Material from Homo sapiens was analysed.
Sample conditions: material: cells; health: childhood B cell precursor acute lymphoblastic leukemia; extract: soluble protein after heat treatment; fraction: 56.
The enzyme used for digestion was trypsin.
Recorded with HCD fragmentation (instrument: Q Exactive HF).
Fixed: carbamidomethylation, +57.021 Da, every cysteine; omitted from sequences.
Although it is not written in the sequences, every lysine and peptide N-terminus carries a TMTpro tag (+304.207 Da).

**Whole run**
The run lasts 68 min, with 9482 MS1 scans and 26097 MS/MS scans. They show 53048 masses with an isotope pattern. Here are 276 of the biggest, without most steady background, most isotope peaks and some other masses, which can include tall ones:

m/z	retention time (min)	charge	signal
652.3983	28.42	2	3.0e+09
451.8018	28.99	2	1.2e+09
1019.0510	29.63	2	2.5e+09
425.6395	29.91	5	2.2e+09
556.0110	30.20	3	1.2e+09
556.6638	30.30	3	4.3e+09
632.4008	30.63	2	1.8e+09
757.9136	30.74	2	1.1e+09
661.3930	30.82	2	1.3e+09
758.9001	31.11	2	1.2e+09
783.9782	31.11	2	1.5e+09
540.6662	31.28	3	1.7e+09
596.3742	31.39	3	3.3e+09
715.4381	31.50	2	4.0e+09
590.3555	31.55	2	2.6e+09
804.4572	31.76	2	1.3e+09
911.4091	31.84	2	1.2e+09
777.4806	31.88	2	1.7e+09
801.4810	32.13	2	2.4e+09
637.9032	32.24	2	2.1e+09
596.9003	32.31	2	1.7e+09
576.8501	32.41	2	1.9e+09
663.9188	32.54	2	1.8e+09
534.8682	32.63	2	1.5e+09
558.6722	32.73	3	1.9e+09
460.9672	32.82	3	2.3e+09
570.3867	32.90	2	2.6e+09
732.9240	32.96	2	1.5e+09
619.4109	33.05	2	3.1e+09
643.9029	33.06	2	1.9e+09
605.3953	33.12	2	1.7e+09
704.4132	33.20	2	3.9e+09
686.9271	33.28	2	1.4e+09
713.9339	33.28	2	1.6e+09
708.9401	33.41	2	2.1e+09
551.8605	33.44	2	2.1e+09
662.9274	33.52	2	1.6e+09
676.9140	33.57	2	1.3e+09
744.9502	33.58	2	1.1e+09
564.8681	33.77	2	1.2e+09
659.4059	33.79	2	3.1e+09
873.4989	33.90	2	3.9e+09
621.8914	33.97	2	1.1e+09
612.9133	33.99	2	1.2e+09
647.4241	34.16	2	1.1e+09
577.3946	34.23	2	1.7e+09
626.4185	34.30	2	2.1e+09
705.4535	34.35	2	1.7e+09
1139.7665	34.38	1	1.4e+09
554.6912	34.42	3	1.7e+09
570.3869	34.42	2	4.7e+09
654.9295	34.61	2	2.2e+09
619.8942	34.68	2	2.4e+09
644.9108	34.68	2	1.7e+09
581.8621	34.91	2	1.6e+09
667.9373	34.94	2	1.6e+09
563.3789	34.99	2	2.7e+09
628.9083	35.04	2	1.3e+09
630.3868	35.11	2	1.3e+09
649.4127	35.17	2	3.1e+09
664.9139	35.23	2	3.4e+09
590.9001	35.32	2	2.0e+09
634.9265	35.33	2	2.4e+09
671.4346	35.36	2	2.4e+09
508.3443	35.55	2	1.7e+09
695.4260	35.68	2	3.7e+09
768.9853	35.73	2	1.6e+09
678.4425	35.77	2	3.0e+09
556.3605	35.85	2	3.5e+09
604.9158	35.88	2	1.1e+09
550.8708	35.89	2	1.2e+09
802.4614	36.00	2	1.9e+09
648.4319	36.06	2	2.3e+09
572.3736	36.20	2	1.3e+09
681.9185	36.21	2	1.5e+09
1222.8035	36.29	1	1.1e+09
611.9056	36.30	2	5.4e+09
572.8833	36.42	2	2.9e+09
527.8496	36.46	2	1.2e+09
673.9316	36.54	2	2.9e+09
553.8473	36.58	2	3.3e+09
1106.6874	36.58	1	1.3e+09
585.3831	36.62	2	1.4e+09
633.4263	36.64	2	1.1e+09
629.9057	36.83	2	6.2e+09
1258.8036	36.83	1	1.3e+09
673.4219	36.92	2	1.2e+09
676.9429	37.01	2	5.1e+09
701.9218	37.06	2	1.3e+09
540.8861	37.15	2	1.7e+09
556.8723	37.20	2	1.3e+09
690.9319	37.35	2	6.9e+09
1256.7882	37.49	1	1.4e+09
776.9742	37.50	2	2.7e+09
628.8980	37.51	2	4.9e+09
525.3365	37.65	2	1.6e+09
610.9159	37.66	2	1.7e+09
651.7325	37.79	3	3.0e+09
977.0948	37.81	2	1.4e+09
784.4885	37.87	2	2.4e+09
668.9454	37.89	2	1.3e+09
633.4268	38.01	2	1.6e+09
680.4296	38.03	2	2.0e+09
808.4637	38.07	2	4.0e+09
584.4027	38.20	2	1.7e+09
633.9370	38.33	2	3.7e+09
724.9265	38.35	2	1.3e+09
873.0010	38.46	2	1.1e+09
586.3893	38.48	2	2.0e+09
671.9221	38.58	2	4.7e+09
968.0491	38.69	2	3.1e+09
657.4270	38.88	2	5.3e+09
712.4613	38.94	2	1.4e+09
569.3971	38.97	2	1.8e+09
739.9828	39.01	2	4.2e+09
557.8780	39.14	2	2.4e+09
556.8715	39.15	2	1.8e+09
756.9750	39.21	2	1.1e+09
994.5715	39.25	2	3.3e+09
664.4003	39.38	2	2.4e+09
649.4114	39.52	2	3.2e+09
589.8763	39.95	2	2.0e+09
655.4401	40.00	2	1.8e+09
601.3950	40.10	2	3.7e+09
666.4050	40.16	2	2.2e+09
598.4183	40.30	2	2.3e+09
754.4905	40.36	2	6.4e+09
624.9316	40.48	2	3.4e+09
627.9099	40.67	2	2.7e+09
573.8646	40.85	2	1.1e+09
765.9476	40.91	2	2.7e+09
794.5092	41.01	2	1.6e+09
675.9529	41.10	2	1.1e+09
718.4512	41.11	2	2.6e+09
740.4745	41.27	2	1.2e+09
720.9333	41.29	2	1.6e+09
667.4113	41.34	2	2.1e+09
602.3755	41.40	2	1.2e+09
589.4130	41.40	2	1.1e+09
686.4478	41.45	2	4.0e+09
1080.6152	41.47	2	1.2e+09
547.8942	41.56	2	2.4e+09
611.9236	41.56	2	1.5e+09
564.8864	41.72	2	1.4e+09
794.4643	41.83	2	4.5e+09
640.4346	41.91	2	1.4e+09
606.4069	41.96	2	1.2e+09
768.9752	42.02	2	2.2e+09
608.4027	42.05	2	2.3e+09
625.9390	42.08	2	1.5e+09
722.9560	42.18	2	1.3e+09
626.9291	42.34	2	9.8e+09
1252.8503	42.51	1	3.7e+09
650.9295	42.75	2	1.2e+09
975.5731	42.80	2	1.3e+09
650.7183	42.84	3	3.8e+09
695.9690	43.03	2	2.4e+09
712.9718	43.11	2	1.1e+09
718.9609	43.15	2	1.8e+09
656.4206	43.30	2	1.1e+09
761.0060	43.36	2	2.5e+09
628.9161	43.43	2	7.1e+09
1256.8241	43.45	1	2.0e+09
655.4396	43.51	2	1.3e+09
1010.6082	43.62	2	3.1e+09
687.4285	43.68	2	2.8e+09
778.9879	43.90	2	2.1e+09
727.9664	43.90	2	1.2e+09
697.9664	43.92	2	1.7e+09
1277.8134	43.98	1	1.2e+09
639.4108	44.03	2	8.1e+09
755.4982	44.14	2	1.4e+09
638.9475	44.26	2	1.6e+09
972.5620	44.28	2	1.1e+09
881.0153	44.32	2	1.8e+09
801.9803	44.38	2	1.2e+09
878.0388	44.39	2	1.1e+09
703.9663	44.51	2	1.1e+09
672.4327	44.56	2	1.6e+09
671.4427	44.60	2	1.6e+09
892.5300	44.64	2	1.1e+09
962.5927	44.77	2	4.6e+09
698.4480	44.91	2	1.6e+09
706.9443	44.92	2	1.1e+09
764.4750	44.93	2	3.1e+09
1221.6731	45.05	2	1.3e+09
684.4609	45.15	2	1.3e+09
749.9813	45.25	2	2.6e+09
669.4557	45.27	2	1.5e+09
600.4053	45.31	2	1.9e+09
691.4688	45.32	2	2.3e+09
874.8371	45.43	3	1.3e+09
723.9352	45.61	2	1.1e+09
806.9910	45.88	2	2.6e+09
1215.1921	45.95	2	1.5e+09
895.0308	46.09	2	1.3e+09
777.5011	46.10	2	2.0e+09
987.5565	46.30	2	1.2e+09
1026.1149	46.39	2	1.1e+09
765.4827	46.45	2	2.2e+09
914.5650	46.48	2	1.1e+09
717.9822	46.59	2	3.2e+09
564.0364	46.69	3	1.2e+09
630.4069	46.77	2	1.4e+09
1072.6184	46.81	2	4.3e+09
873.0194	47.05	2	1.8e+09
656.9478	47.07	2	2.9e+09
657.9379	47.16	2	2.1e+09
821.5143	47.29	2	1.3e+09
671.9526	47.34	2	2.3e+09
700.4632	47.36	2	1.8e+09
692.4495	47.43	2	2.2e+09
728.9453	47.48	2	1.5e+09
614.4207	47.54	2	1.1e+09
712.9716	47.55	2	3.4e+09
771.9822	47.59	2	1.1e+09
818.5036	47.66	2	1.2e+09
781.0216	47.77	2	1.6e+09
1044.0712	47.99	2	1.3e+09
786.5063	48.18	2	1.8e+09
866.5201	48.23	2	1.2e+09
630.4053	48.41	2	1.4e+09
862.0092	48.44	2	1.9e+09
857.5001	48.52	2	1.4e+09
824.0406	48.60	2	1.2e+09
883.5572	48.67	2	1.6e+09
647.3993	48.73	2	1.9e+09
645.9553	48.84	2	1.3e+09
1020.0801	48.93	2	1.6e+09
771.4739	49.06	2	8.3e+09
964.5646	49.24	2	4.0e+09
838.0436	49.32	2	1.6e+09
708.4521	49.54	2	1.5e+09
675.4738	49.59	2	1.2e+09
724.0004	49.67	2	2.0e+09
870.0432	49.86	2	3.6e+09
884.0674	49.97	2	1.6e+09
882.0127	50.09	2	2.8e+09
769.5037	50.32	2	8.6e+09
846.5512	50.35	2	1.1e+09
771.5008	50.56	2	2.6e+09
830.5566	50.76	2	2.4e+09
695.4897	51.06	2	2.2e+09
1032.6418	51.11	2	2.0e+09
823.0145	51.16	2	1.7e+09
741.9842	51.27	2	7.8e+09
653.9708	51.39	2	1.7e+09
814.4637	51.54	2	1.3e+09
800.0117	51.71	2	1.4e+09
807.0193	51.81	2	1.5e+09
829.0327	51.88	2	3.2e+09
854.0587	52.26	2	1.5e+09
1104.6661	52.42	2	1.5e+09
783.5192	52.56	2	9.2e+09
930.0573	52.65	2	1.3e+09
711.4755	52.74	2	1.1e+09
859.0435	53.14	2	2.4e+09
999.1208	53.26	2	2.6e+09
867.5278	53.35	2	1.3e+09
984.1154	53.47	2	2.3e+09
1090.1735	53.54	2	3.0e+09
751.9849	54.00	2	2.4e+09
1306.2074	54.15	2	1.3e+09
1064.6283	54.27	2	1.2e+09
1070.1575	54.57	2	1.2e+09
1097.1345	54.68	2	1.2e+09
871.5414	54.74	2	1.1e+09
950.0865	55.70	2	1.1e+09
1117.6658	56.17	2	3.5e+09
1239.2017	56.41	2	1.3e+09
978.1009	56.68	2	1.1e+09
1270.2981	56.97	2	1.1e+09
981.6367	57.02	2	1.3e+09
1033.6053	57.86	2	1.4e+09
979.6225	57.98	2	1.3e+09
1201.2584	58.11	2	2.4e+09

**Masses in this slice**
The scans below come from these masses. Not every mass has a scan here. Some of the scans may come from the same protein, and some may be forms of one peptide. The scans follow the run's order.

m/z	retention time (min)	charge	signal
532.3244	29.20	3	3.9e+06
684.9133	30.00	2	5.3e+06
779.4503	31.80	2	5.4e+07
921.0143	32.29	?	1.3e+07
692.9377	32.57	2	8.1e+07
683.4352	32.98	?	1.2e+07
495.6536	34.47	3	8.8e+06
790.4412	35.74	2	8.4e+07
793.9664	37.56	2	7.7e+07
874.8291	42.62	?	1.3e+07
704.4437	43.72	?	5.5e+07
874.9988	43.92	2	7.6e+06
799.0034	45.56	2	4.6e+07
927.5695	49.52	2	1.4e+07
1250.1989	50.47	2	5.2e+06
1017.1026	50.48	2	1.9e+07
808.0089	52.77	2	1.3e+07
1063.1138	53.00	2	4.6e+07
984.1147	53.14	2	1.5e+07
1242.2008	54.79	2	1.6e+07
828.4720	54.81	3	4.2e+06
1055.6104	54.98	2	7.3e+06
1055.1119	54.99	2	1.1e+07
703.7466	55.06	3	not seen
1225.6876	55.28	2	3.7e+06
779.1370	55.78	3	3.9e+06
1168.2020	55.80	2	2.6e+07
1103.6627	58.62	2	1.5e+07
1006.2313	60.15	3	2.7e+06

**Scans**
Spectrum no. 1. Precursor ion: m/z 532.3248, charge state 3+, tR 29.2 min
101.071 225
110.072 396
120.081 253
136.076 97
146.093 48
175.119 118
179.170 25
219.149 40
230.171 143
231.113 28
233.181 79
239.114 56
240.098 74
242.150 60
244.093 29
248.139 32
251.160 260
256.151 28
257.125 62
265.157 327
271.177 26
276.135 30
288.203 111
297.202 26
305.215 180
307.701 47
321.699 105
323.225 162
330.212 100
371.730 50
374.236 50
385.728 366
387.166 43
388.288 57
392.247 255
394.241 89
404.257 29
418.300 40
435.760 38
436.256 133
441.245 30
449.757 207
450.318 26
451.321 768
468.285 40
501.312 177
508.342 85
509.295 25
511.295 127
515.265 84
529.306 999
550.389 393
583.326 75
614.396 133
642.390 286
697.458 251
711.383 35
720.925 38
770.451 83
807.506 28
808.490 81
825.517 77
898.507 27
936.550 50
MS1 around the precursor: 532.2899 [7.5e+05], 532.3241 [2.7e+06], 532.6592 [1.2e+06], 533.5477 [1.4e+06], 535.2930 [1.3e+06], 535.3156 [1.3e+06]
Peak identities: 451.321 -> y1 | 550.389 -> y2 | 697.458 -> y3 | 825.517 -> y4 | 392.247 -> b1 | 529.306 -> b2 | 265.157 -> b2(2+) | 642.390 -> b3 | 321.699 -> b3(2+) | 770.451 -> b4 | 385.728 -> b4(2+) | 898.507 -> b5 | 449.757 -> b5(2+) | 807.506 -> y4-18 | 808.490 -> y4-17 | 936.550 -> y5-17 | 511.295 -> b2-18 | 256.151 -> b2-18(2+) | 441.245 -> b5-17(2+) | 501.312 -> a2 | 614.396 -> a3 | 242.150 -> internal IQ | 248.139 -> internal QF-28 | 257.125 -> internal QQ | 276.135 -> internal QF | 101.071 -> imm Q | 110.072 -> imm H | 120.081 -> imm F | 305.215 -> cleaved tag
Ranking: {"SHIQQFVK": 0.99}

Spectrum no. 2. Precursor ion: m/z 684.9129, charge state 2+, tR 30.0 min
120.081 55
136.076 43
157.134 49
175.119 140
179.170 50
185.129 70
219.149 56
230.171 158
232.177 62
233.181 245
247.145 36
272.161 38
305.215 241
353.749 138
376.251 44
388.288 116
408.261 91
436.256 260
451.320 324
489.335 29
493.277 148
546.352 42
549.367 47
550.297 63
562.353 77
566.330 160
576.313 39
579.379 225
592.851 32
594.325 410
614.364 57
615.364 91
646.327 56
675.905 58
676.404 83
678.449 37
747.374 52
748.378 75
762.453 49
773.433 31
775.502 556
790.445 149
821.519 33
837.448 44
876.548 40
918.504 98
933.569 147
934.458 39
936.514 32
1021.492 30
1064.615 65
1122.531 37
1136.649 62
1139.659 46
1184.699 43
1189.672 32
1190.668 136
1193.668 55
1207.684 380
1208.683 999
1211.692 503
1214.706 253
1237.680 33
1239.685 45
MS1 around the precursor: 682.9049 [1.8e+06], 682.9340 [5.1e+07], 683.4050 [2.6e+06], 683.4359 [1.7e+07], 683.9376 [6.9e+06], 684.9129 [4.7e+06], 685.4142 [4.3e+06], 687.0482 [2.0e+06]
Peak identities: 451.320 -> y1 | 579.379 -> y2 | 678.449 -> y3 | 775.502 -> y4 | 876.548 -> y5 | 933.569 -> y6 | 436.256 -> b1 | 493.277 -> b2 | 594.325 -> b3 | 790.445 -> b5 | 918.504 -> b6 | 562.353 -> y2-17 | 576.313 -> b3-18 | 408.261 -> a1 | 566.330 -> a3 | 762.453 -> a5 | 675.905 -> parent-18(2+) | 676.404 -> parent-17(2+) | 305.215 -> cleaved tag
Ranking: {"MGTPVQK": 0.99}

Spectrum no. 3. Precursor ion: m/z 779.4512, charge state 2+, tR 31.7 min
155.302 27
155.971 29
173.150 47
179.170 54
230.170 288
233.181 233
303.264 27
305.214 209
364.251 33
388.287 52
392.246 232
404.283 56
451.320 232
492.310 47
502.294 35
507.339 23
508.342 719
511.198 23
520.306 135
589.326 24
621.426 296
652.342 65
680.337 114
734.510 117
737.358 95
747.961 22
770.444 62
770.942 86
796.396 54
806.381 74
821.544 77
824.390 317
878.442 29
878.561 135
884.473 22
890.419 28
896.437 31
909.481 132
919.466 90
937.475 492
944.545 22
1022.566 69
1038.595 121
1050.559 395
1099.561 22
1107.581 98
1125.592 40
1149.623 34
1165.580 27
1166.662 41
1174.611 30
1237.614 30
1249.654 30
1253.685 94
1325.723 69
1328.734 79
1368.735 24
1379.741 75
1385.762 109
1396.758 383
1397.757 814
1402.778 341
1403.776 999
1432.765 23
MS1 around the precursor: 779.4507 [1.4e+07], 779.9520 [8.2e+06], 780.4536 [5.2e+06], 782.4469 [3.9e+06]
Peak identities: 451.320 -> y1 | 508.342 -> y2 | 621.426 -> y3 | 734.510 -> y4 | 821.544 -> y5 | 878.561 -> y6 | 1038.595 -> y7 | 1166.662 -> y8 | 392.246 -> b1 | 520.306 -> b2 | 680.337 -> b3 | 737.358 -> b4 | 824.390 -> b5 | 937.475 -> b6 | 1050.559 -> b7 | 1107.581 -> b8 | 1149.623 -> y8-17 | 502.294 -> b2-18 | 806.381 -> b5-18 | 919.466 -> b6-18 | 364.251 -> a1 | 492.310 -> a2 | 652.342 -> a3 | 796.396 -> a5 | 909.481 -> a6 | 1022.566 -> a7 | 770.444 -> parent-18(2+) | 770.942 -> parent-17(2+) | 305.214 -> cleaved tag
Ranking: {"SQCGSLIGK": 0.99}

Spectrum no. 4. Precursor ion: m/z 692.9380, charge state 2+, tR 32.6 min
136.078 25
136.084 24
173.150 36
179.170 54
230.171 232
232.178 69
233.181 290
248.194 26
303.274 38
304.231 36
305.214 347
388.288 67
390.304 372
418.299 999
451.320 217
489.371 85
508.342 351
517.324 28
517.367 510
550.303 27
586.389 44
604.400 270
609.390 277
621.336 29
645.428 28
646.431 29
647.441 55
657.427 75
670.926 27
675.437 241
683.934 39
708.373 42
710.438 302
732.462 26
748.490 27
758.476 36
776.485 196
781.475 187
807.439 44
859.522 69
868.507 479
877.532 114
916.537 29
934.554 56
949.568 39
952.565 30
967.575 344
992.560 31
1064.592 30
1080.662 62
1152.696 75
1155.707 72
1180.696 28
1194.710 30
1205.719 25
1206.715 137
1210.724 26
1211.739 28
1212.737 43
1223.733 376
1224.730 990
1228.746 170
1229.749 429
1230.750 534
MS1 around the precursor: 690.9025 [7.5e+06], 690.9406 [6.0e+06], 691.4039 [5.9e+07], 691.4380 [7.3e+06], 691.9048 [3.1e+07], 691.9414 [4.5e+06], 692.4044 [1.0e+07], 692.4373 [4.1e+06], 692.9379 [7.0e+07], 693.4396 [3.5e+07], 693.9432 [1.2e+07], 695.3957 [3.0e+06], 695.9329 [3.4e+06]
Peak identities: 451.320 -> y1 | 508.342 -> y2 | 609.390 -> y3 | 710.438 -> y4 | 781.475 -> y5 | 868.507 -> y6 | 967.575 -> y7 | 418.299 -> b1 | 517.367 -> b2 | 604.400 -> b3 | 675.437 -> b4 | 776.485 -> b5 | 877.532 -> b6 | 934.554 -> b7 | 949.568 -> y7-18 | 586.389 -> b3-18 | 657.427 -> b4-18 | 758.476 -> b5-18 | 859.522 -> b6-18 | 916.537 -> b7-18 | 390.304 -> a1 | 489.371 -> a2 | 647.441 -> a4 | 748.490 -> a5 | 683.934 -> parent-18(2+) | 305.214 -> cleaved tag
Ranking: {"LVSATTGK": 0.99}

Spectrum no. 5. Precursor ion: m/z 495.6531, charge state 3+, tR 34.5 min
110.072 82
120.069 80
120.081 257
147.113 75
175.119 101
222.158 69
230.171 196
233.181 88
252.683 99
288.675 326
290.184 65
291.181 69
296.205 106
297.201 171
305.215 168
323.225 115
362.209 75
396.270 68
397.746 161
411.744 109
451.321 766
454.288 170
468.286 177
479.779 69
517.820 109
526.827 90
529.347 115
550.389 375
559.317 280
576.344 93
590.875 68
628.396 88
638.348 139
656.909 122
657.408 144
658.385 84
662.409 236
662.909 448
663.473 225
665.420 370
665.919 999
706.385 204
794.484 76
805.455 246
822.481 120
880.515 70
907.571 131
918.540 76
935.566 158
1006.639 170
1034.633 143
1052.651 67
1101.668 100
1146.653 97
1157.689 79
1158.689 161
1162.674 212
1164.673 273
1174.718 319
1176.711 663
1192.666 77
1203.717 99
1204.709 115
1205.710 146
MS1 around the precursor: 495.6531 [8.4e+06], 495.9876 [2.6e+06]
Peak identities: 451.321 -> y1 | 550.389 -> y2 | 663.473 -> y3 | 576.344 -> b2 | 288.675 -> b2(2+) | 362.209 -> b3(2+) | 822.481 -> b4 | 411.744 -> b4(2+) | 935.566 -> b5 | 468.286 -> b5(2+) | 1034.633 -> b6 | 517.820 -> b6(2+) | 559.317 -> b2-17 | 706.385 -> b3-17 | 805.455 -> b4-17 | 918.540 -> b5-17 | 794.484 -> a4 | 907.571 -> a5 | 1006.639 -> a6 | 120.081 -> imm F | 305.215 -> cleaved tag
Ranking: {"RDFVLVK": 0.95}

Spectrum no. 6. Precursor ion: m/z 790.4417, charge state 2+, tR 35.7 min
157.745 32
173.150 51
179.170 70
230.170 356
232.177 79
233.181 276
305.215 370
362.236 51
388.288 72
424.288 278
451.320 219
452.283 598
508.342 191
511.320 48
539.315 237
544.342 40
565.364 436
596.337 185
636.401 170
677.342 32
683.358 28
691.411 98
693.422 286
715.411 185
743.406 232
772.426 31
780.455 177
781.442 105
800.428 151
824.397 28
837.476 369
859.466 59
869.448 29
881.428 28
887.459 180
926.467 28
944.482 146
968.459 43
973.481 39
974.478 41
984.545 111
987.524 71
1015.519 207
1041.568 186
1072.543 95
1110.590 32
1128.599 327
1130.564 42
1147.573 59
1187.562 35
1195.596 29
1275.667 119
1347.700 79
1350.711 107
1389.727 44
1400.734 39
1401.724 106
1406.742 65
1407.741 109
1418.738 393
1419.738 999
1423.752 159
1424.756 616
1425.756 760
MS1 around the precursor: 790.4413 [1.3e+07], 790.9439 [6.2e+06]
Peak identities: 451.320 -> y1 | 508.342 -> y2 | 565.364 -> y3 | 636.401 -> y4 | 693.422 -> y5 | 780.455 -> y6 | 837.476 -> y7 | 984.545 -> y8 | 1041.568 -> y9 | 1128.599 -> y10 | 452.283 -> b1 | 539.315 -> b2 | 596.337 -> b3 | 743.406 -> b4 | 800.428 -> b5 | 887.459 -> b6 | 944.482 -> b7 | 1015.519 -> b8 | 1072.543 -> b9 | 1110.590 -> y10-18 | 869.448 -> b6-18 | 926.467 -> b7-18 | 424.288 -> a1 | 511.320 -> a2 | 715.411 -> a4 | 859.466 -> a6 | 987.524 -> a8 | 781.442 -> parent-18(2+) | 305.215 -> cleaved tag
Ranking: {"FSGFGSGAGGK": 0.99}

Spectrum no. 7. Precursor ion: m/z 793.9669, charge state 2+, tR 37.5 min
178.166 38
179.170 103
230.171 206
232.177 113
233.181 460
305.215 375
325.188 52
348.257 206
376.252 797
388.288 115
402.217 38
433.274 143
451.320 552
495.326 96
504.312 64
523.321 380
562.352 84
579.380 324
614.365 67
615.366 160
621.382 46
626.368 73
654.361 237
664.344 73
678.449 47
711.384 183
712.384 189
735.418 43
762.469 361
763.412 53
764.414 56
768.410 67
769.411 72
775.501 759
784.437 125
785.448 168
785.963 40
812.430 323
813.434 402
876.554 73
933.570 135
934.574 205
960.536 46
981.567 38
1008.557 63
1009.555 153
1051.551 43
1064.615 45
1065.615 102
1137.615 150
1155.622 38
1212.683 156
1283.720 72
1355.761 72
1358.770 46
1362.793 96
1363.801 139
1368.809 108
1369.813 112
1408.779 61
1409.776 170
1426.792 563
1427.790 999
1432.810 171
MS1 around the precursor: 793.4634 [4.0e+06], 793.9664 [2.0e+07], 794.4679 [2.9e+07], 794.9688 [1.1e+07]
Against scan 2, the neutral mass is about 218.11 Da heavier. Recurring here: that scan's y1, y2, y3, y4, y5 and y6. Shifted by that mass: scan 2's b1 to 654.361 (b3 here), b2 to 711.384 (b4 here), b3 to 812.430 (b5 here), b5 to 1008.557 (b7 here).
Peak identities: 451.320 -> y1 | 579.380 -> y2 | 678.449 -> y3 | 775.501 -> y4 | 876.554 -> y5 | 933.570 -> y6 | 1064.615 -> y7 | 376.252 -> b1 | 523.321 -> b2 | 654.361 -> b3 | 711.384 -> b4 | 812.430 -> b5 | 1008.557 -> b7 | 562.352 -> y2-17 | 348.257 -> a1 | 495.326 -> a2 | 626.368 -> a3 | 784.437 -> a5 | 785.448 -> parent-17(2+) | 325.188 -> internal PVQ | 305.215 -> cleaved tag
Ranking: {"AFMGTPVQK": 0.99}

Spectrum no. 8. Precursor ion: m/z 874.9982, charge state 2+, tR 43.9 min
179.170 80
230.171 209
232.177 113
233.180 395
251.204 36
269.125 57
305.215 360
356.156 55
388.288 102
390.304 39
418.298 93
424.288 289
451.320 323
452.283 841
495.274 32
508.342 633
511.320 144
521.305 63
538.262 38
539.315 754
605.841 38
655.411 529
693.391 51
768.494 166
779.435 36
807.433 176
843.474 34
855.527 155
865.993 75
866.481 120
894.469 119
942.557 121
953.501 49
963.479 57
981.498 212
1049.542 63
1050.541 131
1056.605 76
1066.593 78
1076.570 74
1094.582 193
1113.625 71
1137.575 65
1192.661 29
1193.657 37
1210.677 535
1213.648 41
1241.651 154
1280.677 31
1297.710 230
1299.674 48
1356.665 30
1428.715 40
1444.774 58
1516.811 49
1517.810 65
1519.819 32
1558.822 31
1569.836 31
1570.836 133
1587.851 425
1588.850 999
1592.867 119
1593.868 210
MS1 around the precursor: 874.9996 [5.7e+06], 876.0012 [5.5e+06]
Peak identities: 451.320 -> y1 | 508.342 -> y2 | 655.411 -> y3 | 768.494 -> y4 | 855.527 -> y5 | 942.557 -> y6 | 1056.605 -> y7 | 1113.625 -> y8 | 1210.677 -> y9 | 605.841 -> y9(2+) | 1297.710 -> y10 | 452.283 -> b1 | 539.315 -> b2 | 693.391 -> b4 | 807.433 -> b5 | 894.469 -> b6 | 981.498 -> b7 | 1094.582 -> b8 | 1241.651 -> b9 | 1192.661 -> y9-18 | 1193.657 -> y9-17 | 521.305 -> b2-18 | 963.479 -> b7-18 | 1076.570 -> b8-18 | 424.288 -> a1 | 511.320 -> a2 | 779.435 -> a5 | 953.501 -> a7 | 1066.593 -> a8 | 1213.648 -> a9 | 865.993 -> parent-18(2+) | 866.481 -> parent-17(2+) | 269.125 -> internal PGN | 356.156 -> internal SPGN | 305.215 -> cleaved tag
Ranking: {"FSPGNSSLFGK": 0.99}

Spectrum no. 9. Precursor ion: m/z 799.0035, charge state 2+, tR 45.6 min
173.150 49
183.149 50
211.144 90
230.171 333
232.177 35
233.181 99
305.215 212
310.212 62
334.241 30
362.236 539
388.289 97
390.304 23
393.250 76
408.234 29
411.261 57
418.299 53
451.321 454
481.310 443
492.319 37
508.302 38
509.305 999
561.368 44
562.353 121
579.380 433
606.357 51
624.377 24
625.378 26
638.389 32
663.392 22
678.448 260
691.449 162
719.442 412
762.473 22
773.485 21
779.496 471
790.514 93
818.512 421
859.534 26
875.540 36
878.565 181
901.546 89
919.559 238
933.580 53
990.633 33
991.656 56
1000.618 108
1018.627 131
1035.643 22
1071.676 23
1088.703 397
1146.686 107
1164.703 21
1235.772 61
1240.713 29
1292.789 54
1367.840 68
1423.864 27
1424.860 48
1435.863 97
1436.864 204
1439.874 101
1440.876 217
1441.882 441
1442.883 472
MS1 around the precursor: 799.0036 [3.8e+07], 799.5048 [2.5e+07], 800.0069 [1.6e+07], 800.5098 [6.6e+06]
Peak identities: 451.321 -> y1 | 579.380 -> y2 | 678.448 -> y3 | 779.496 -> y4 | 878.565 -> y5 | 991.656 -> y6 | 1088.703 -> y7 | 1235.772 -> y8 | 362.236 -> b1 | 509.305 -> b2 | 606.357 -> b3 | 719.442 -> b4 | 818.512 -> b5 | 919.559 -> b6 | 1018.627 -> b7 | 1146.686 -> b8 | 561.368 -> y2-18 | 562.353 -> y2-17 | 762.473 -> y4-17 | 1071.676 -> y7-17 | 901.546 -> b6-18 | 1000.618 -> b7-18 | 334.241 -> a1 | 481.310 -> a2 | 691.449 -> a4 | 790.514 -> a5 | 990.633 -> a7 | 183.149 -> internal PL-28 | 211.144 -> internal PL | 310.212 -> internal PLV | 411.261 -> internal PLVT | 638.389 -> internal PLVTVQ | 305.215 -> cleaved tag
Ranking: {"GFPLVTVQK": 0.99}

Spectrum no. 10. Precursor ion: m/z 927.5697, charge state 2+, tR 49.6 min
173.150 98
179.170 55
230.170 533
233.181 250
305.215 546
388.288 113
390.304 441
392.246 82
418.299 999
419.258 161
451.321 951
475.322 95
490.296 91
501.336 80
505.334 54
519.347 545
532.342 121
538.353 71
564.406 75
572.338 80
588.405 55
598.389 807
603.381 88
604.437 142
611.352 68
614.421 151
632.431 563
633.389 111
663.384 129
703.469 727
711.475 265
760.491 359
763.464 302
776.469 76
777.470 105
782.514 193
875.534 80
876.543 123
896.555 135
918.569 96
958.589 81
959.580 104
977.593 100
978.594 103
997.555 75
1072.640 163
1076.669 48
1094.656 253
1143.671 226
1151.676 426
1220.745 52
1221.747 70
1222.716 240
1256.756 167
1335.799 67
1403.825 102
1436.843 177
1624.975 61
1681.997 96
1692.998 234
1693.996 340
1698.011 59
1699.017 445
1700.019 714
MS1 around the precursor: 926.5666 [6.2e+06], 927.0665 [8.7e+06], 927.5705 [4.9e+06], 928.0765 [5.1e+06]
Peak identities: 451.321 -> y1 | 598.389 -> y2 | 711.475 -> y3 | 782.514 -> y4 | 896.555 -> y5 | 1094.656 -> y7 | 1151.676 -> y8 | 1222.716 -> y9 | 1335.799 -> y10 | 1436.843 -> y11 | 418.299 -> b1 | 519.347 -> b2 | 632.431 -> b3 | 703.469 -> b4 | 760.491 -> b5 | 958.589 -> b7 | 1072.640 -> b8 | 1143.671 -> b9 | 1256.756 -> b10 | 1403.825 -> b11 | 490.296 -> y6-18(2+) | 501.336 -> b2-18 | 614.421 -> b3-18 | 390.304 -> a1 | 604.437 -> a3 | 918.569 -> parent-18(2+) | 305.215 -> cleaved tag
Ranking: {"ITLAGPTNAIFK": 0.99}

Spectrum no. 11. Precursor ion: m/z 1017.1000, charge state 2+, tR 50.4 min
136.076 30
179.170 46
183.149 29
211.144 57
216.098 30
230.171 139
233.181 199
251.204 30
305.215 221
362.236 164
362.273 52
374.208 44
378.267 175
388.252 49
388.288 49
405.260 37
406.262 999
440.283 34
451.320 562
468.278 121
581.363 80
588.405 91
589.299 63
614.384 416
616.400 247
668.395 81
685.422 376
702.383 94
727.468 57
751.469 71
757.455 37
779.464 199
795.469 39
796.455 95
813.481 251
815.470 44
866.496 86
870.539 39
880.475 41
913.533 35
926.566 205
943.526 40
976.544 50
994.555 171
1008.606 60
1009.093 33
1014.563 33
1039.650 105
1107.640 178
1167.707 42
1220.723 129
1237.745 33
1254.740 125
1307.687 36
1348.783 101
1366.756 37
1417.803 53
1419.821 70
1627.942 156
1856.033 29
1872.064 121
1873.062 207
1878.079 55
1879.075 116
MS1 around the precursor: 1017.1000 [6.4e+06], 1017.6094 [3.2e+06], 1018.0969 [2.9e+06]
Peak identities: 451.320 -> y1 | 614.384 -> y2 | 685.422 -> y3 | 813.481 -> y4 | 926.566 -> y5 | 1039.650 -> y6 | 1167.707 -> y7 | 1254.740 -> y8 | 1417.803 -> y9 | 1627.942 -> y11 | 406.262 -> b1 | 616.400 -> b3 | 779.464 -> b4 | 866.496 -> b5 | 994.555 -> b6 | 1107.640 -> b7 | 1220.723 -> b8 | 1348.783 -> b9 | 1419.821 -> b10 | 668.395 -> y3-17 | 795.469 -> y4-18 | 796.455 -> y4-17 | 976.544 -> b6-18 | 378.267 -> a1 | 588.405 -> a3 | 751.469 -> a4 | 183.149 -> internal PL-28 | 211.144 -> internal PL | 216.098 -> internal SQ | 374.208 -> internal PLY | 589.299 -> internal PLYSQ | 702.383 -> internal PLYSQL | 136.076 -> imm Y | 305.215 -> cleaved tag
Ranking: {"TPLYSQLLQAYK": 0.99}

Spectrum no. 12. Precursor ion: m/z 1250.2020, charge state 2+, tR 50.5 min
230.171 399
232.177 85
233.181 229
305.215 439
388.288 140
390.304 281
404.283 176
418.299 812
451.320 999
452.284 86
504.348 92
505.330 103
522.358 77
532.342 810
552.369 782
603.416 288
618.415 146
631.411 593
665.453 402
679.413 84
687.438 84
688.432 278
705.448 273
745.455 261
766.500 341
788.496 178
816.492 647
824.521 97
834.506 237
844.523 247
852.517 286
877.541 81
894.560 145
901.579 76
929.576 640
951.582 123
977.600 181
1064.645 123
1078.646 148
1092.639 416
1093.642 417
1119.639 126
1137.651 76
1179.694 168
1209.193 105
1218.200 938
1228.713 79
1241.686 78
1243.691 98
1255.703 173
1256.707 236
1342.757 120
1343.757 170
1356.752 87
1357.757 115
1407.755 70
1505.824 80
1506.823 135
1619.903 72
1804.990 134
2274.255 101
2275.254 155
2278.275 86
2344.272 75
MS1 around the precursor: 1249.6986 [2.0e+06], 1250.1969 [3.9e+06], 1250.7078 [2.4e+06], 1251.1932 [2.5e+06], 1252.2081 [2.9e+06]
Peak identities: 451.320 -> y1 | 552.369 -> y2 | 665.453 -> y3 | 766.500 -> y4 | 894.560 -> y5 | 1243.691 -> y8 | 418.299 -> b1 | 532.342 -> b2 | 631.411 -> b3 | 688.432 -> b4 | 745.455 -> b5 | 816.492 -> b6 | 929.576 -> b7 | 1092.639 -> b8 | 1255.703 -> b9 | 1356.752 -> b10 | 877.541 -> y5-17 | 977.600 -> y6-64 | 1078.646 -> y7-64 | 1179.694 -> y8-64 | 1342.757 -> y9-64 | 1505.824 -> y10-64 | 390.304 -> a1 | 504.348 -> a2 | 603.416 -> a3 | 788.496 -> a6 | 901.579 -> a7 | 1064.645 -> a8 | 305.215 -> cleaved tag | 1093.642 -> b8 isotope | 1256.707 -> b9 isotope | 1343.757 -> y9-64 isotope | 1357.757 -> b10 isotope | 1506.823 -> y10-64 isotope
Ranking: {"LNVGGALYYTTM[+15.9949]QTLTK at M+1": 0.99}

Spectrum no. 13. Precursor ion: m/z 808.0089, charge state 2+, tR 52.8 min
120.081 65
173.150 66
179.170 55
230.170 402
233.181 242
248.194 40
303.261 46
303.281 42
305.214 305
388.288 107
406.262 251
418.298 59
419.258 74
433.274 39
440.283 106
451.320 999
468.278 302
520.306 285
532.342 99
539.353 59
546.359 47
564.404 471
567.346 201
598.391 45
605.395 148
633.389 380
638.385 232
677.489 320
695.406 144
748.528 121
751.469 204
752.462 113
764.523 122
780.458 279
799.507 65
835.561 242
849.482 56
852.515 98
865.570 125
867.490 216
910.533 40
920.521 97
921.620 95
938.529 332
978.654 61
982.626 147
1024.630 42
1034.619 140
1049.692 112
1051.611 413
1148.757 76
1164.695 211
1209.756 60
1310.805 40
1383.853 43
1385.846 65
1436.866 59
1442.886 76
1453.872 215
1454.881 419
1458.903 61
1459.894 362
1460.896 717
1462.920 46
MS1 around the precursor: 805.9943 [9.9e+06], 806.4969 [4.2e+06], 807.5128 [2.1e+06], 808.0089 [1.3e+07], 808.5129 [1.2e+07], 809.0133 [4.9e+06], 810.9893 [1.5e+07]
Peak identities: 451.320 -> y1 | 564.404 -> y2 | 677.489 -> y3 | 748.528 -> y4 | 835.561 -> y5 | 982.626 -> y6 | 1209.756 -> y8 | 406.262 -> b1 | 520.306 -> b2 | 633.389 -> b3 | 780.458 -> b4 | 867.490 -> b5 | 938.529 -> b6 | 1051.611 -> b7 | 1164.695 -> b8 | 539.353 -> y7-18(2+) | 849.482 -> b5-18 | 920.521 -> b6-18 | 605.395 -> a3 | 752.462 -> a4 | 910.533 -> a6 | 120.081 -> imm F | 305.214 -> cleaved tag
Ranking: {"TNLFSALIK": 0.99}
Likely interfering peptide: YVALTSLLK (2+), giving 567.346 -> b2 | 638.385 -> b3 | 751.469 -> b4 | 764.523 -> y4 | 852.515 -> b5 | 865.570 -> y5 | 978.654 -> y6 | 1049.692 -> y7 | 1148.757 -> y8

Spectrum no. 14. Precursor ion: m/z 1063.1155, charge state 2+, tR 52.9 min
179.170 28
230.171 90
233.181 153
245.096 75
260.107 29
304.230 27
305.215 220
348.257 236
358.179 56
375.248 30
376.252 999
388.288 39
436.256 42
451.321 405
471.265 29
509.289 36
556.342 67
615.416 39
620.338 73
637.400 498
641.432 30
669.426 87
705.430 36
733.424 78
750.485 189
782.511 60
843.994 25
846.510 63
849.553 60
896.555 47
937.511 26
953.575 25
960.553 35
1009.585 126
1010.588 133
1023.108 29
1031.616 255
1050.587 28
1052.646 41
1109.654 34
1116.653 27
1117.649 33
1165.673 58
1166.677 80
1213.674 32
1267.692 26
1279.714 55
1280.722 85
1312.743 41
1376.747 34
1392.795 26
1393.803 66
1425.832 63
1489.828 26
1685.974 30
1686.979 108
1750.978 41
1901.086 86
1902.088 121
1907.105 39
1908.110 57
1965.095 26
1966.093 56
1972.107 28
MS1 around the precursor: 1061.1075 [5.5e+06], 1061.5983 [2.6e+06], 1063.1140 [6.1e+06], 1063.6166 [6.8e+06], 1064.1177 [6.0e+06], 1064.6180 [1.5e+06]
Peak identities: 451.321 -> y1 | 637.400 -> y2 | 750.485 -> y3 | 849.553 -> y4 | 1009.585 -> y5 | 1165.673 -> y7 | 1279.714 -> y8 | 1392.795 -> y9 | 376.252 -> b1 | 620.338 -> b3 | 733.424 -> b4 | 846.510 -> b5 | 960.553 -> b6 | 1685.974 -> y12-64 | 556.342 -> b3-64 | 669.426 -> b4-64 | 782.511 -> b5-64 | 896.555 -> b6-64 | 953.575 -> b7-64 | 1052.646 -> b8-64 | 348.257 -> a1 | 705.430 -> a4 | 245.096 -> internal PM[+15.9949] | 260.107 -> internal VC | 358.179 -> internal PM[+15.9949]I | 471.265 -> internal PM[+15.9949]IL | 305.215 -> cleaved tag | 1010.588 -> y5 isotope | 1166.677 -> y7 isotope | 1280.722 -> y8 isotope
Ranking: {"APM[+15.9949]ILNGVCVIWK": 0.99}

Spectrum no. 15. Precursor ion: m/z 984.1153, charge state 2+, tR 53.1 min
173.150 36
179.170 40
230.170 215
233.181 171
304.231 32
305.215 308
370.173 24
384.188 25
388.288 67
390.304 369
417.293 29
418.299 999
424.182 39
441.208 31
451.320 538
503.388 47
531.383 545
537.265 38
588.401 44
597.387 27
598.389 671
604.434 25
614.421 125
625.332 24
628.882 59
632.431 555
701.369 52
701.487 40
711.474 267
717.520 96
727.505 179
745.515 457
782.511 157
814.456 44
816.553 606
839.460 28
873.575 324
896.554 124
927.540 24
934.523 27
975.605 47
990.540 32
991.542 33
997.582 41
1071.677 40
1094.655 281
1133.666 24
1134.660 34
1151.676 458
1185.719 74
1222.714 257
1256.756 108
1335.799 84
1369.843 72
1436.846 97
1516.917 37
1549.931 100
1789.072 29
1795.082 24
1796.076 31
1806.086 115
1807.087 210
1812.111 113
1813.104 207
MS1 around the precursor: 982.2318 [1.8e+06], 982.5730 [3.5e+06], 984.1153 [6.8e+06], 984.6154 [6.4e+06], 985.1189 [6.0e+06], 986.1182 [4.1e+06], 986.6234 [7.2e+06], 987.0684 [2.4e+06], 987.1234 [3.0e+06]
Relative to scan 10, the neutral mass is about 113.09 Da heavier. Recurring here: scan 10's y3, y4, y5, y7, y8, y9, y10 and y11. Moved by the same mass: that scan's b2 to 632.431 (b3 here), b3 to 745.515 (b4 here), b4 to 816.553 (b5 here), b5 to 873.575 (b6 here), b7 to 1071.677 (b8 here).
Peak identities: 451.320 -> y1 | 598.389 -> y2 | 711.474 -> y3 | 782.511 -> y4 | 896.554 -> y5 | 1094.655 -> y7 | 1151.676 -> y8 | 1222.714 -> y9 | 1335.799 -> y10 | 1436.846 -> y11 | 1549.931 -> y12 | 418.299 -> b1 | 531.383 -> b2 | 632.431 -> b3 | 745.515 -> b4 | 816.553 -> b5 | 873.575 -> b6 | 1071.677 -> b8 | 1185.719 -> b9 | 1256.756 -> b10 | 1369.843 -> b11 | 1516.917 -> b12 | 1133.666 -> y8-18 | 1134.660 -> y8-17 | 614.421 -> b3-18 | 727.505 -> b4-18 | 390.304 -> a1 | 503.388 -> a2 | 604.434 -> a3 | 717.520 -> a4 | 975.605 -> parent-17(2+) | 370.173 -> internal GPTN | 384.188 -> internal PTNA | 305.215 -> cleaved tag
Ranking: {"IITLAGPTNAIFK": 0.99}

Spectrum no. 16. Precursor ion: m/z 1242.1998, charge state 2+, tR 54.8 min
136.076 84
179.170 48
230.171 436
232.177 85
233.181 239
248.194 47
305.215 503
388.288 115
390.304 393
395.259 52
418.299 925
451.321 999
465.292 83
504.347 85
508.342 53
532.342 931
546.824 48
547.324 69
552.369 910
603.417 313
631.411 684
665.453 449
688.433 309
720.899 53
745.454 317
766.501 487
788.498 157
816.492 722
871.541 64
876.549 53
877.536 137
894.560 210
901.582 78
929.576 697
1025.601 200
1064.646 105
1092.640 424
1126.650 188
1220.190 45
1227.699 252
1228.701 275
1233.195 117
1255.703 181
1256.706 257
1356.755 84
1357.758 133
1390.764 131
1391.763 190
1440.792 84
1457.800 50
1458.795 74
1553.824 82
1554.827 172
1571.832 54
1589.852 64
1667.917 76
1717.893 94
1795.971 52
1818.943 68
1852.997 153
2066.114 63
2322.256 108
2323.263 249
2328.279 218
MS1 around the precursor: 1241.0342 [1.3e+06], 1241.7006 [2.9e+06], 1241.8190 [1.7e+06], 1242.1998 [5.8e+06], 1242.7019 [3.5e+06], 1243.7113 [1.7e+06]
Peak identities: 451.321 -> y1 | 552.369 -> y2 | 665.453 -> y3 | 766.501 -> y4 | 894.560 -> y5 | 1025.601 -> y6 | 1126.650 -> y7 | 1227.699 -> y8 | 1390.764 -> y9 | 1553.824 -> y10 | 418.299 -> b1 | 532.342 -> b2 | 631.411 -> b3 | 688.433 -> b4 | 745.454 -> b5 | 816.492 -> b6 | 929.576 -> b7 | 1092.640 -> b8 | 1255.703 -> b9 | 1356.755 -> b10 | 1457.800 -> b11 | 876.549 -> y5-18 | 877.536 -> y5-17 | 390.304 -> a1 | 504.347 -> a2 | 603.417 -> a3 | 788.498 -> a6 | 901.582 -> a7 | 1064.646 -> a8 | 1233.195 -> parent-17(2+) | 136.076 -> imm Y | 305.215 -> cleaved tag | 1228.701 -> y8 isotope | 1256.706 -> b9 isotope | 1357.758 -> b10 isotope | 1391.763 -> y9 isotope | 1458.795 -> b11 isotope | 1554.827 -> y10 isotope
Ranking: {"LNVGGALYYTTMQTLTK at M+1": 0.90}

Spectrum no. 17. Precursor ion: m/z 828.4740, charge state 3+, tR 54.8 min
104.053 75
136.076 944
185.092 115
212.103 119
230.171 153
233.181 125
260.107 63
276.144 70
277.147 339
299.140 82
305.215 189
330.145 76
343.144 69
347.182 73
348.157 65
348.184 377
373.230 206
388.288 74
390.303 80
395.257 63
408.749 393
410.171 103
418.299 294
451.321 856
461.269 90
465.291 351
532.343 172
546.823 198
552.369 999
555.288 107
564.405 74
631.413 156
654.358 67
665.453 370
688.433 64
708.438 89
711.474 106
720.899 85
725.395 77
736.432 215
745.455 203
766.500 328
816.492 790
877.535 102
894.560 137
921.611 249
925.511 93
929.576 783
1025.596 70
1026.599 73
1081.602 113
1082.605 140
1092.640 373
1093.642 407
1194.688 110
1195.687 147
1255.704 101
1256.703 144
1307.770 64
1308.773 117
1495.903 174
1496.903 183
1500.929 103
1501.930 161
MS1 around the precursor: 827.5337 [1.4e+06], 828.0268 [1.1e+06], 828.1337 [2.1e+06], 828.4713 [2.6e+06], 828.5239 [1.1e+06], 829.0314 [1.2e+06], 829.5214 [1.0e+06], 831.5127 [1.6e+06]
Peak identities: 451.321 -> y1 | 552.369 -> y2 | 665.453 -> y3 | 766.500 -> y4 | 894.560 -> y5 | 1025.596 -> y6 | 418.299 -> b1 | 532.343 -> b2 | 631.413 -> b3 | 688.433 -> b4 | 745.455 -> b5 | 816.492 -> b6 | 929.576 -> b7 | 1092.640 -> b8 | 1255.704 -> b9 | 877.535 -> y5-17 | 390.303 -> a1 | 260.107 -> internal MQ | 104.053 -> imm M | 136.076 -> imm Y | 305.215 -> cleaved tag | 1026.599 -> y6 isotope | 1093.642 -> b8 isotope | 1256.703 -> b9 isotope
Ranking: {"LNVGGALYYTTMQTLTK at M+1": 0.99}

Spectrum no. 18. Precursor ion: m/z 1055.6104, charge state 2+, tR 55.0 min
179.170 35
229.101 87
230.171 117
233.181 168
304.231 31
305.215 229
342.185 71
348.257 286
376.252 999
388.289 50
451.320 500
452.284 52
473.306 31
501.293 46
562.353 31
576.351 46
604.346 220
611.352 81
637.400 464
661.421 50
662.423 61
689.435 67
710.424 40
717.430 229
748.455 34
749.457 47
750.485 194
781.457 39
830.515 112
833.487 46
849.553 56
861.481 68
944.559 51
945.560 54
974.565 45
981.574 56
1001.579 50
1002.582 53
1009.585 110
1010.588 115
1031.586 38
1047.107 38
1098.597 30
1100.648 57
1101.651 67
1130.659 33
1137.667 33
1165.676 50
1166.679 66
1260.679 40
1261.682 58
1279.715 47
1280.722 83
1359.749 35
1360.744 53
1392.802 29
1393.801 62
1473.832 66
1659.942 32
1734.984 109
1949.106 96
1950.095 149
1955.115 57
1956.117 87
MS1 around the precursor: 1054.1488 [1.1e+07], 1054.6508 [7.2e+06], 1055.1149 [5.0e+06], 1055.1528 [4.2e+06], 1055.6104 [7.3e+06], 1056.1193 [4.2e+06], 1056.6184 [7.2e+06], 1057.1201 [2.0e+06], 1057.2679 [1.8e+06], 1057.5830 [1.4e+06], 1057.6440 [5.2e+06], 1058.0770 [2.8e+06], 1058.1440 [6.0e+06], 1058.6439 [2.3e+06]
Peak identities: 451.320 -> y1 | 637.400 -> y2 | 750.485 -> y3 | 849.553 -> y4 | 1009.585 -> y5 | 1165.676 -> y7 | 1279.715 -> y8 | 1392.802 -> y9 | 376.252 -> b1 | 473.306 -> b2 | 604.346 -> b3 | 717.430 -> b4 | 830.515 -> b5 | 944.559 -> b6 | 1001.579 -> b7 | 1100.648 -> b8 | 1260.679 -> b9 | 1359.749 -> b10 | 348.257 -> a1 | 576.351 -> a3 | 689.435 -> a4 | 229.101 -> internal PM | 342.185 -> internal PMI | 305.215 -> cleaved tag | 945.560 -> b6 isotope | 1002.582 -> b7 isotope | 1010.588 -> y5 isotope | 1101.651 -> b8 isotope | 1166.679 -> y7 isotope | 1261.682 -> b9 isotope | 1280.722 -> y8 isotope | 1360.744 -> b10 isotope | 1393.801 -> y9 isotope
Ranking: {"APMILNGVCVIWK at M+1": 0.85}

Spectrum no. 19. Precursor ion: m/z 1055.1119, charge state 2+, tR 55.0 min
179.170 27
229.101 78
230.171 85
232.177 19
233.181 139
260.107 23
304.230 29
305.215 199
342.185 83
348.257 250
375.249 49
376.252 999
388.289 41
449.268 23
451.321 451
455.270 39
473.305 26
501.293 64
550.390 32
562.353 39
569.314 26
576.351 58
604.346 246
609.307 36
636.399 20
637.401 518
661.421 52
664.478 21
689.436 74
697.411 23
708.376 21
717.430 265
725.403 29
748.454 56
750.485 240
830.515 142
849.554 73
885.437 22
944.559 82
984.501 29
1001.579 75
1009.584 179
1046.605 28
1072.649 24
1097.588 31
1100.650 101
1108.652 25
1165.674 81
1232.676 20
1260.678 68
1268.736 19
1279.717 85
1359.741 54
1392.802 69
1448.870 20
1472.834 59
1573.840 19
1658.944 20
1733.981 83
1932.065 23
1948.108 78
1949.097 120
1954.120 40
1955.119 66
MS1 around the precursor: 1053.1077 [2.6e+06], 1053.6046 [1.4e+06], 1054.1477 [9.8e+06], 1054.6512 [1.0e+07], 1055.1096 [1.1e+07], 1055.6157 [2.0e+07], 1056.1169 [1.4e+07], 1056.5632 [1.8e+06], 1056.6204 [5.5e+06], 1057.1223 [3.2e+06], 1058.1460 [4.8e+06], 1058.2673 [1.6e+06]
Compared with scan 14, this peptide measures about 16.01 Da lighter. Shared peaks include that scan's y1, y2, y3, y4, y5, y7, y8 and y9. Shifted by that mass: that scan's b3 to 604.346, b4 to 717.430, b5 to 830.515, b6 to 944.559.
Peak identities: 451.321 -> y1 | 637.401 -> y2 | 750.485 -> y3 | 849.554 -> y4 | 1009.584 -> y5 | 1108.652 -> y6 | 1165.674 -> y7 | 1279.717 -> y8 | 1392.802 -> y9 | 1733.981 -> y12 | 376.252 -> b1 | 473.305 -> b2 | 604.346 -> b3 | 717.430 -> b4 | 830.515 -> b5 | 944.559 -> b6 | 1001.579 -> b7 | 1100.650 -> b8 | 1260.678 -> b9 | 1359.741 -> b10 | 1472.834 -> b11 | 348.257 -> a1 | 576.351 -> a3 | 689.436 -> a4 | 1072.649 -> a8 | 1232.676 -> a9 | 1046.605 -> parent-17(2+) | 229.101 -> internal PM | 260.107 -> internal VC | 342.185 -> internal PMI | 455.270 -> internal PMIL | 569.314 -> internal PMILN | 305.215 -> cleaved tag
Ranking: {"APMILNGVCVIWK": 0.99}

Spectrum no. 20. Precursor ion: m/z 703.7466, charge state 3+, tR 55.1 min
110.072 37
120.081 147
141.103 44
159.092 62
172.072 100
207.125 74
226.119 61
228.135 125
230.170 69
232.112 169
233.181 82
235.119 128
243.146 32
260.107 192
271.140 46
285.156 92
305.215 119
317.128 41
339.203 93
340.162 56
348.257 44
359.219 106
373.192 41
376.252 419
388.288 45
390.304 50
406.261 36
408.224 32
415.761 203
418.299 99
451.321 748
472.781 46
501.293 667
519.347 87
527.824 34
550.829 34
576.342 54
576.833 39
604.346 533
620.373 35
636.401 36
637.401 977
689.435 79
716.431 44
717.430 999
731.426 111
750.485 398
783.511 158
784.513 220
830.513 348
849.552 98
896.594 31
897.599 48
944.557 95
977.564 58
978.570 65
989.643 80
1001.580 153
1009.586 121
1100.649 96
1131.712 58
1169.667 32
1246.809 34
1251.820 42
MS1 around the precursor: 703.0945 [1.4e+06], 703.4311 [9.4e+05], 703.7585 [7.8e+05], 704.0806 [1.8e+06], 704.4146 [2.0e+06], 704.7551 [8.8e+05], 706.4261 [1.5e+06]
Same neutral mass as scan 19, in a different charge state and at about the same time. The peaks in common include scan 19's b6, b7, b8, y1, y2, y3, y4 and y5.
Peak identities: 451.321 -> y1 | 637.401 -> y2 | 750.485 -> y3 | 849.552 -> y4 | 1009.586 -> y5 | 376.252 -> b1 | 604.346 -> b3 | 717.430 -> b4 | 830.513 -> b5 | 944.557 -> b6 | 1001.580 -> b7 | 1100.649 -> b8 | 620.373 -> y2-17 | 348.257 -> a1 | 689.435 -> a4 | 172.072 -> internal NG | 228.135 -> internal LN | 232.112 -> internal VC-28 | 260.107 -> internal VC | 271.140 -> internal NGV | 285.156 -> internal LNG | 317.128 -> internal GVC | 373.192 -> internal CVI | 159.092 -> imm W | 305.215 -> cleaved tag
Ranking: {"APMILNGVCVIWK": 0.99}

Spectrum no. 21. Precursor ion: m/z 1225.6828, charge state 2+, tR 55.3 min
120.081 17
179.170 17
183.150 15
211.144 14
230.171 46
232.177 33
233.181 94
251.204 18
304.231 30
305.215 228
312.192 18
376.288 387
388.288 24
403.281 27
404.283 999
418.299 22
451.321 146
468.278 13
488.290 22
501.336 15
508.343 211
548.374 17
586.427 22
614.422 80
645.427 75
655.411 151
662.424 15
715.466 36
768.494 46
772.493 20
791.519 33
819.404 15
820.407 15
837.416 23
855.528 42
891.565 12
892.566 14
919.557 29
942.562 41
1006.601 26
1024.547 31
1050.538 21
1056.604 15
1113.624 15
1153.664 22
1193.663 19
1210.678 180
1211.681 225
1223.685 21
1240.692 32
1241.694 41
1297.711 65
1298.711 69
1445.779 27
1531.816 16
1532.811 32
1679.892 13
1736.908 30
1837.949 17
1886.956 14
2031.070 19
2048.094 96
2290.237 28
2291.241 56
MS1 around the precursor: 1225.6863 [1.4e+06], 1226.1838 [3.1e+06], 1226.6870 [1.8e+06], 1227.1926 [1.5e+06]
Against scan 8, this peptide measures about 701.37 Da heavier. Shared peaks include scan 8's y3, y4, y5, y6, y7, y8, y9 and y10. Moved by the same mass: scan 8's b1 to 1153.664 (b8 here), b2 to 1240.692 (b9 here).
Peak identities: 451.321 -> y1 | 508.343 -> y2 | 655.411 -> y3 | 768.494 -> y4 | 855.528 -> y5 | 942.562 -> y6 | 1056.604 -> y7 | 1113.624 -> y8 | 1210.678 -> y9 | 1297.711 -> y10 | 1531.816 -> y12 | 404.283 -> b1 | 501.336 -> b2 | 614.422 -> b3 | 715.466 -> b4 | 772.493 -> b5 | 919.557 -> b6 | 1006.601 -> b7 | 1153.664 -> b8 | 1240.692 -> b9 | 376.288 -> a1 | 586.427 -> a3 | 891.565 -> a6 | 183.150 -> internal PL-28 | 211.144 -> internal PL | 312.192 -> internal PLT | 120.081 -> imm F | 305.215 -> cleaved tag | 892.566 -> a6 isotope | 1211.681 -> y9 isotope | 1241.694 -> b9 isotope | 1298.711 -> y10 isotope
Ranking: {"VPLTGFSFSPGNSSLFGK": 0.99}

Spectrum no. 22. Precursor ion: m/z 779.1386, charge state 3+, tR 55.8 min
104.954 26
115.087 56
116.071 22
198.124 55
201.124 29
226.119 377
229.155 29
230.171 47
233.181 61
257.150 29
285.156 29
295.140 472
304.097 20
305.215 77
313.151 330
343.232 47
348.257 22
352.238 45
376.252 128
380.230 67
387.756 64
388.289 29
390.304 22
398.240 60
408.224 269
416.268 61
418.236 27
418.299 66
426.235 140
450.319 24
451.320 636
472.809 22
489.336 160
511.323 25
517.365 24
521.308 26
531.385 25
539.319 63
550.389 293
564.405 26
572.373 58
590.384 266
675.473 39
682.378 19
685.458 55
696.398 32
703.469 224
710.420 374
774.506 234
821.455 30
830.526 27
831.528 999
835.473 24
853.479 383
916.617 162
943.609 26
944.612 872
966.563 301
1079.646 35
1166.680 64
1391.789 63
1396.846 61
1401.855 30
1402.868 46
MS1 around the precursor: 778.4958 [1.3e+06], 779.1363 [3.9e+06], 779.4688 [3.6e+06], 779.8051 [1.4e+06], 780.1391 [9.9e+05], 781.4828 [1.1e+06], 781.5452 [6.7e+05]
Peak identities: 451.320 -> y1 | 550.389 -> y2 | 710.420 -> y3 | 853.479 -> y4 | 966.563 -> y5 | 1079.646 -> y6 | 1166.680 -> y7 | 1391.789 -> y9 | 696.398 -> y9(2+) | 376.252 -> b1 | 489.336 -> b2 | 590.384 -> b3 | 703.469 -> b4 | 774.506 -> b5 | 831.528 -> b6 | 944.612 -> b7 | 835.473 -> y4-18 | 418.236 -> y4-18(2+) | 572.373 -> b3-18 | 685.458 -> b4-18 | 348.257 -> a1 | 675.473 -> a4 | 916.617 -> a7 | 198.124 -> internal PQ-28 | 201.124 -> internal SI | 226.119 -> internal PQ | 229.155 -> internal IE[+14.0157]-28 | 257.150 -> internal IE[+14.0157] | 295.140 -> internal PQS-18 | 304.097 -> internal E[+14.0157]C | 313.151 -> internal PQS | 426.235 -> internal IPQS | 539.319 -> internal PQSII | 682.378 -> internal PQSIIE[+14.0157] | 305.215 -> cleaved tag
Ranking: {"AITIAGIPQSIIE[+14.0157]CVK": 0.90}

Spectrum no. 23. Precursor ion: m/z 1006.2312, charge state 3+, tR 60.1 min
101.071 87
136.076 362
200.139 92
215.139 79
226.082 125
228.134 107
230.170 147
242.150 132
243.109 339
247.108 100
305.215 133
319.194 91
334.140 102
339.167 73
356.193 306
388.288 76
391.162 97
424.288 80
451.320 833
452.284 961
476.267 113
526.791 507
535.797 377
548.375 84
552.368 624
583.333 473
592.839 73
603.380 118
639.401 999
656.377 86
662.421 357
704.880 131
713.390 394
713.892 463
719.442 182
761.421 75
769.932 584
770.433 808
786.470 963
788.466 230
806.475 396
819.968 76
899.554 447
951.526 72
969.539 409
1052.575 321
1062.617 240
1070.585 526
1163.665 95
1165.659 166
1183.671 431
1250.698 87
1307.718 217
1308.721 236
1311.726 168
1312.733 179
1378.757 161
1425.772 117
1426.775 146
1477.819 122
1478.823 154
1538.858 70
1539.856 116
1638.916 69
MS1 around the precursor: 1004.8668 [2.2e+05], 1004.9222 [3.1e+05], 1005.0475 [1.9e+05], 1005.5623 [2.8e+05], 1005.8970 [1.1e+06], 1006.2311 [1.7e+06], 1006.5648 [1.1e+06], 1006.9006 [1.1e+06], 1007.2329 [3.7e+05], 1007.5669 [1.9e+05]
Peak identities: 451.320 -> y1 | 552.368 -> y2 | 639.401 -> y3 | 786.470 -> y4 | 899.554 -> y5 | 1062.617 -> y6 | 1163.665 -> y7 | 1250.698 -> y8 | 1307.718 -> y9 | 1378.757 -> y10 | 1477.819 -> y11 | 452.284 -> b1 | 662.421 -> b3 | 719.442 -> b4 | 806.475 -> b5 | 969.539 -> b6 | 1070.585 -> b7 | 1183.671 -> b8 | 1311.726 -> b9 | 1425.772 -> b10 | 1538.858 -> b11 | 788.466 -> b5-18 | 951.526 -> b6-18 | 1052.575 -> b7-18 | 1165.659 -> b8-18 | 424.288 -> a1 | 200.139 -> internal NI-28 | 215.139 -> internal TI | 228.134 -> internal NI | 242.150 -> internal IQ | 243.109 -> internal QN | 356.193 -> internal IQN | 101.071 -> imm Q | 136.076 -> imm Y | 305.215 -> cleaved tag | 1308.721 -> y9 isotope | 1312.733 -> b9 isotope | 1426.775 -> b10 isotope | 1478.823 -> y11 isotope | 1539.856 -> b11 isotope
Ranking: {"FPLGSYTIQNIVAGSTYLFSTK at M+1": 0.99}

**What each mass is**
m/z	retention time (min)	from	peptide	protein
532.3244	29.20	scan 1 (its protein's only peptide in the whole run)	SHIQQFVK	N4BP1 (rests on one peptide)
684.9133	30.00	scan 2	MGTPVQK	MKI67
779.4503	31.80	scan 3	SQCGSLIGK	PCBP2 (or a close relative)
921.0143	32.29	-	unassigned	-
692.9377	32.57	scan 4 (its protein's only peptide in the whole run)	LVSATTGK	AAMP (rests on one peptide)
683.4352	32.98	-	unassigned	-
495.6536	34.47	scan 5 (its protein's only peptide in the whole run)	RDFVLVK	HAT1 (rests on one peptide)
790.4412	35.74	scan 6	FSGFGSGAGGK	NUP50
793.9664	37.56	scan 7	AFMGTPVQK	MKI67
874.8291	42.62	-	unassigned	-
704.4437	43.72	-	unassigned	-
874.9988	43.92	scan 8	FSPGNSSLFGK	NUP50
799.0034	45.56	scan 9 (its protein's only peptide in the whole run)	GFPLVTVQK	LNPEP (rests on one peptide)
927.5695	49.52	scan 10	ITLAGPTNAIFK	PCBP2
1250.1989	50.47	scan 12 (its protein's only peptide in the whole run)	LNVGGALYYTTM[+15.9949]QTLTK at M+1	KCTD10 (rests on one peptide)
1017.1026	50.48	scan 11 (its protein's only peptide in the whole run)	TPLYSQLLQAYK	MED27 (rests on one peptide)
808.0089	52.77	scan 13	TNLFSALIK	ABL1
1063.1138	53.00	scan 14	APM[+15.9949]ILNGVCVIWK	CBFB
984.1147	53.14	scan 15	IITLAGPTNAIFK	PCBP2
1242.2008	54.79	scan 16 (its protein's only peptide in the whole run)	LNVGGALYYTTMQTLTK at M+1	KCTD10 (rests on one peptide)
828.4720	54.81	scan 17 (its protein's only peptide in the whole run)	LNVGGALYYTTMQTLTK at M+1	KCTD10 (rests on one peptide)
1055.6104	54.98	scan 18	APMILNGVCVIWK at M+1	CBFB
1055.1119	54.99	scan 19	APMILNGVCVIWK	CBFB
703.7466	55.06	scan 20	APMILNGVCVIWK	CBFB
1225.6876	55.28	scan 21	VPLTGFSFSPGNSSLFGK	NUP50
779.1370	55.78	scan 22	AITIAGIPQSIIE[+14.0157]CVK	PCBP2
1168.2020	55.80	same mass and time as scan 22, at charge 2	AITIAGIPQSIIE[+14.0157]CVK	PCBP2
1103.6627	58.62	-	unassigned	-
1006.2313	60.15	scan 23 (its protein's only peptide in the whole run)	FPLGSYTIQNIVAGSTYLFSTK at M+1	LNPEP (rests on one peptide)

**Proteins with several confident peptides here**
- Scans 2 and 7: 2 peptides of Proliferation marker protein Ki-67 (MKI67, P46013). These scans cover residues 1189-1197 of its 3256 residues.
- Scans 3, 10, 15 and 22: 4 peptides of Poly(rC)-binding protein 2 (PCBP2, Q15366). These scans cover residues 58-70, 107-115 and 145-160 of its 365 residues. 1 of the peptides could also come from a close relative.
- Scans 6, 8 and 21: 3 peptides of Nuclear pore complex protein Nup50 (NUP50, Q9UKX7). These scans cover residues 73-83 and 288-305 of its 468 residues.
- Scans 9 and 23: 2 peptides of Leucyl-cystinyl aminopeptidase (LNPEP, Q9UIQ6). These scans cover residues 615-623 and 956-977 of its 1025 residues.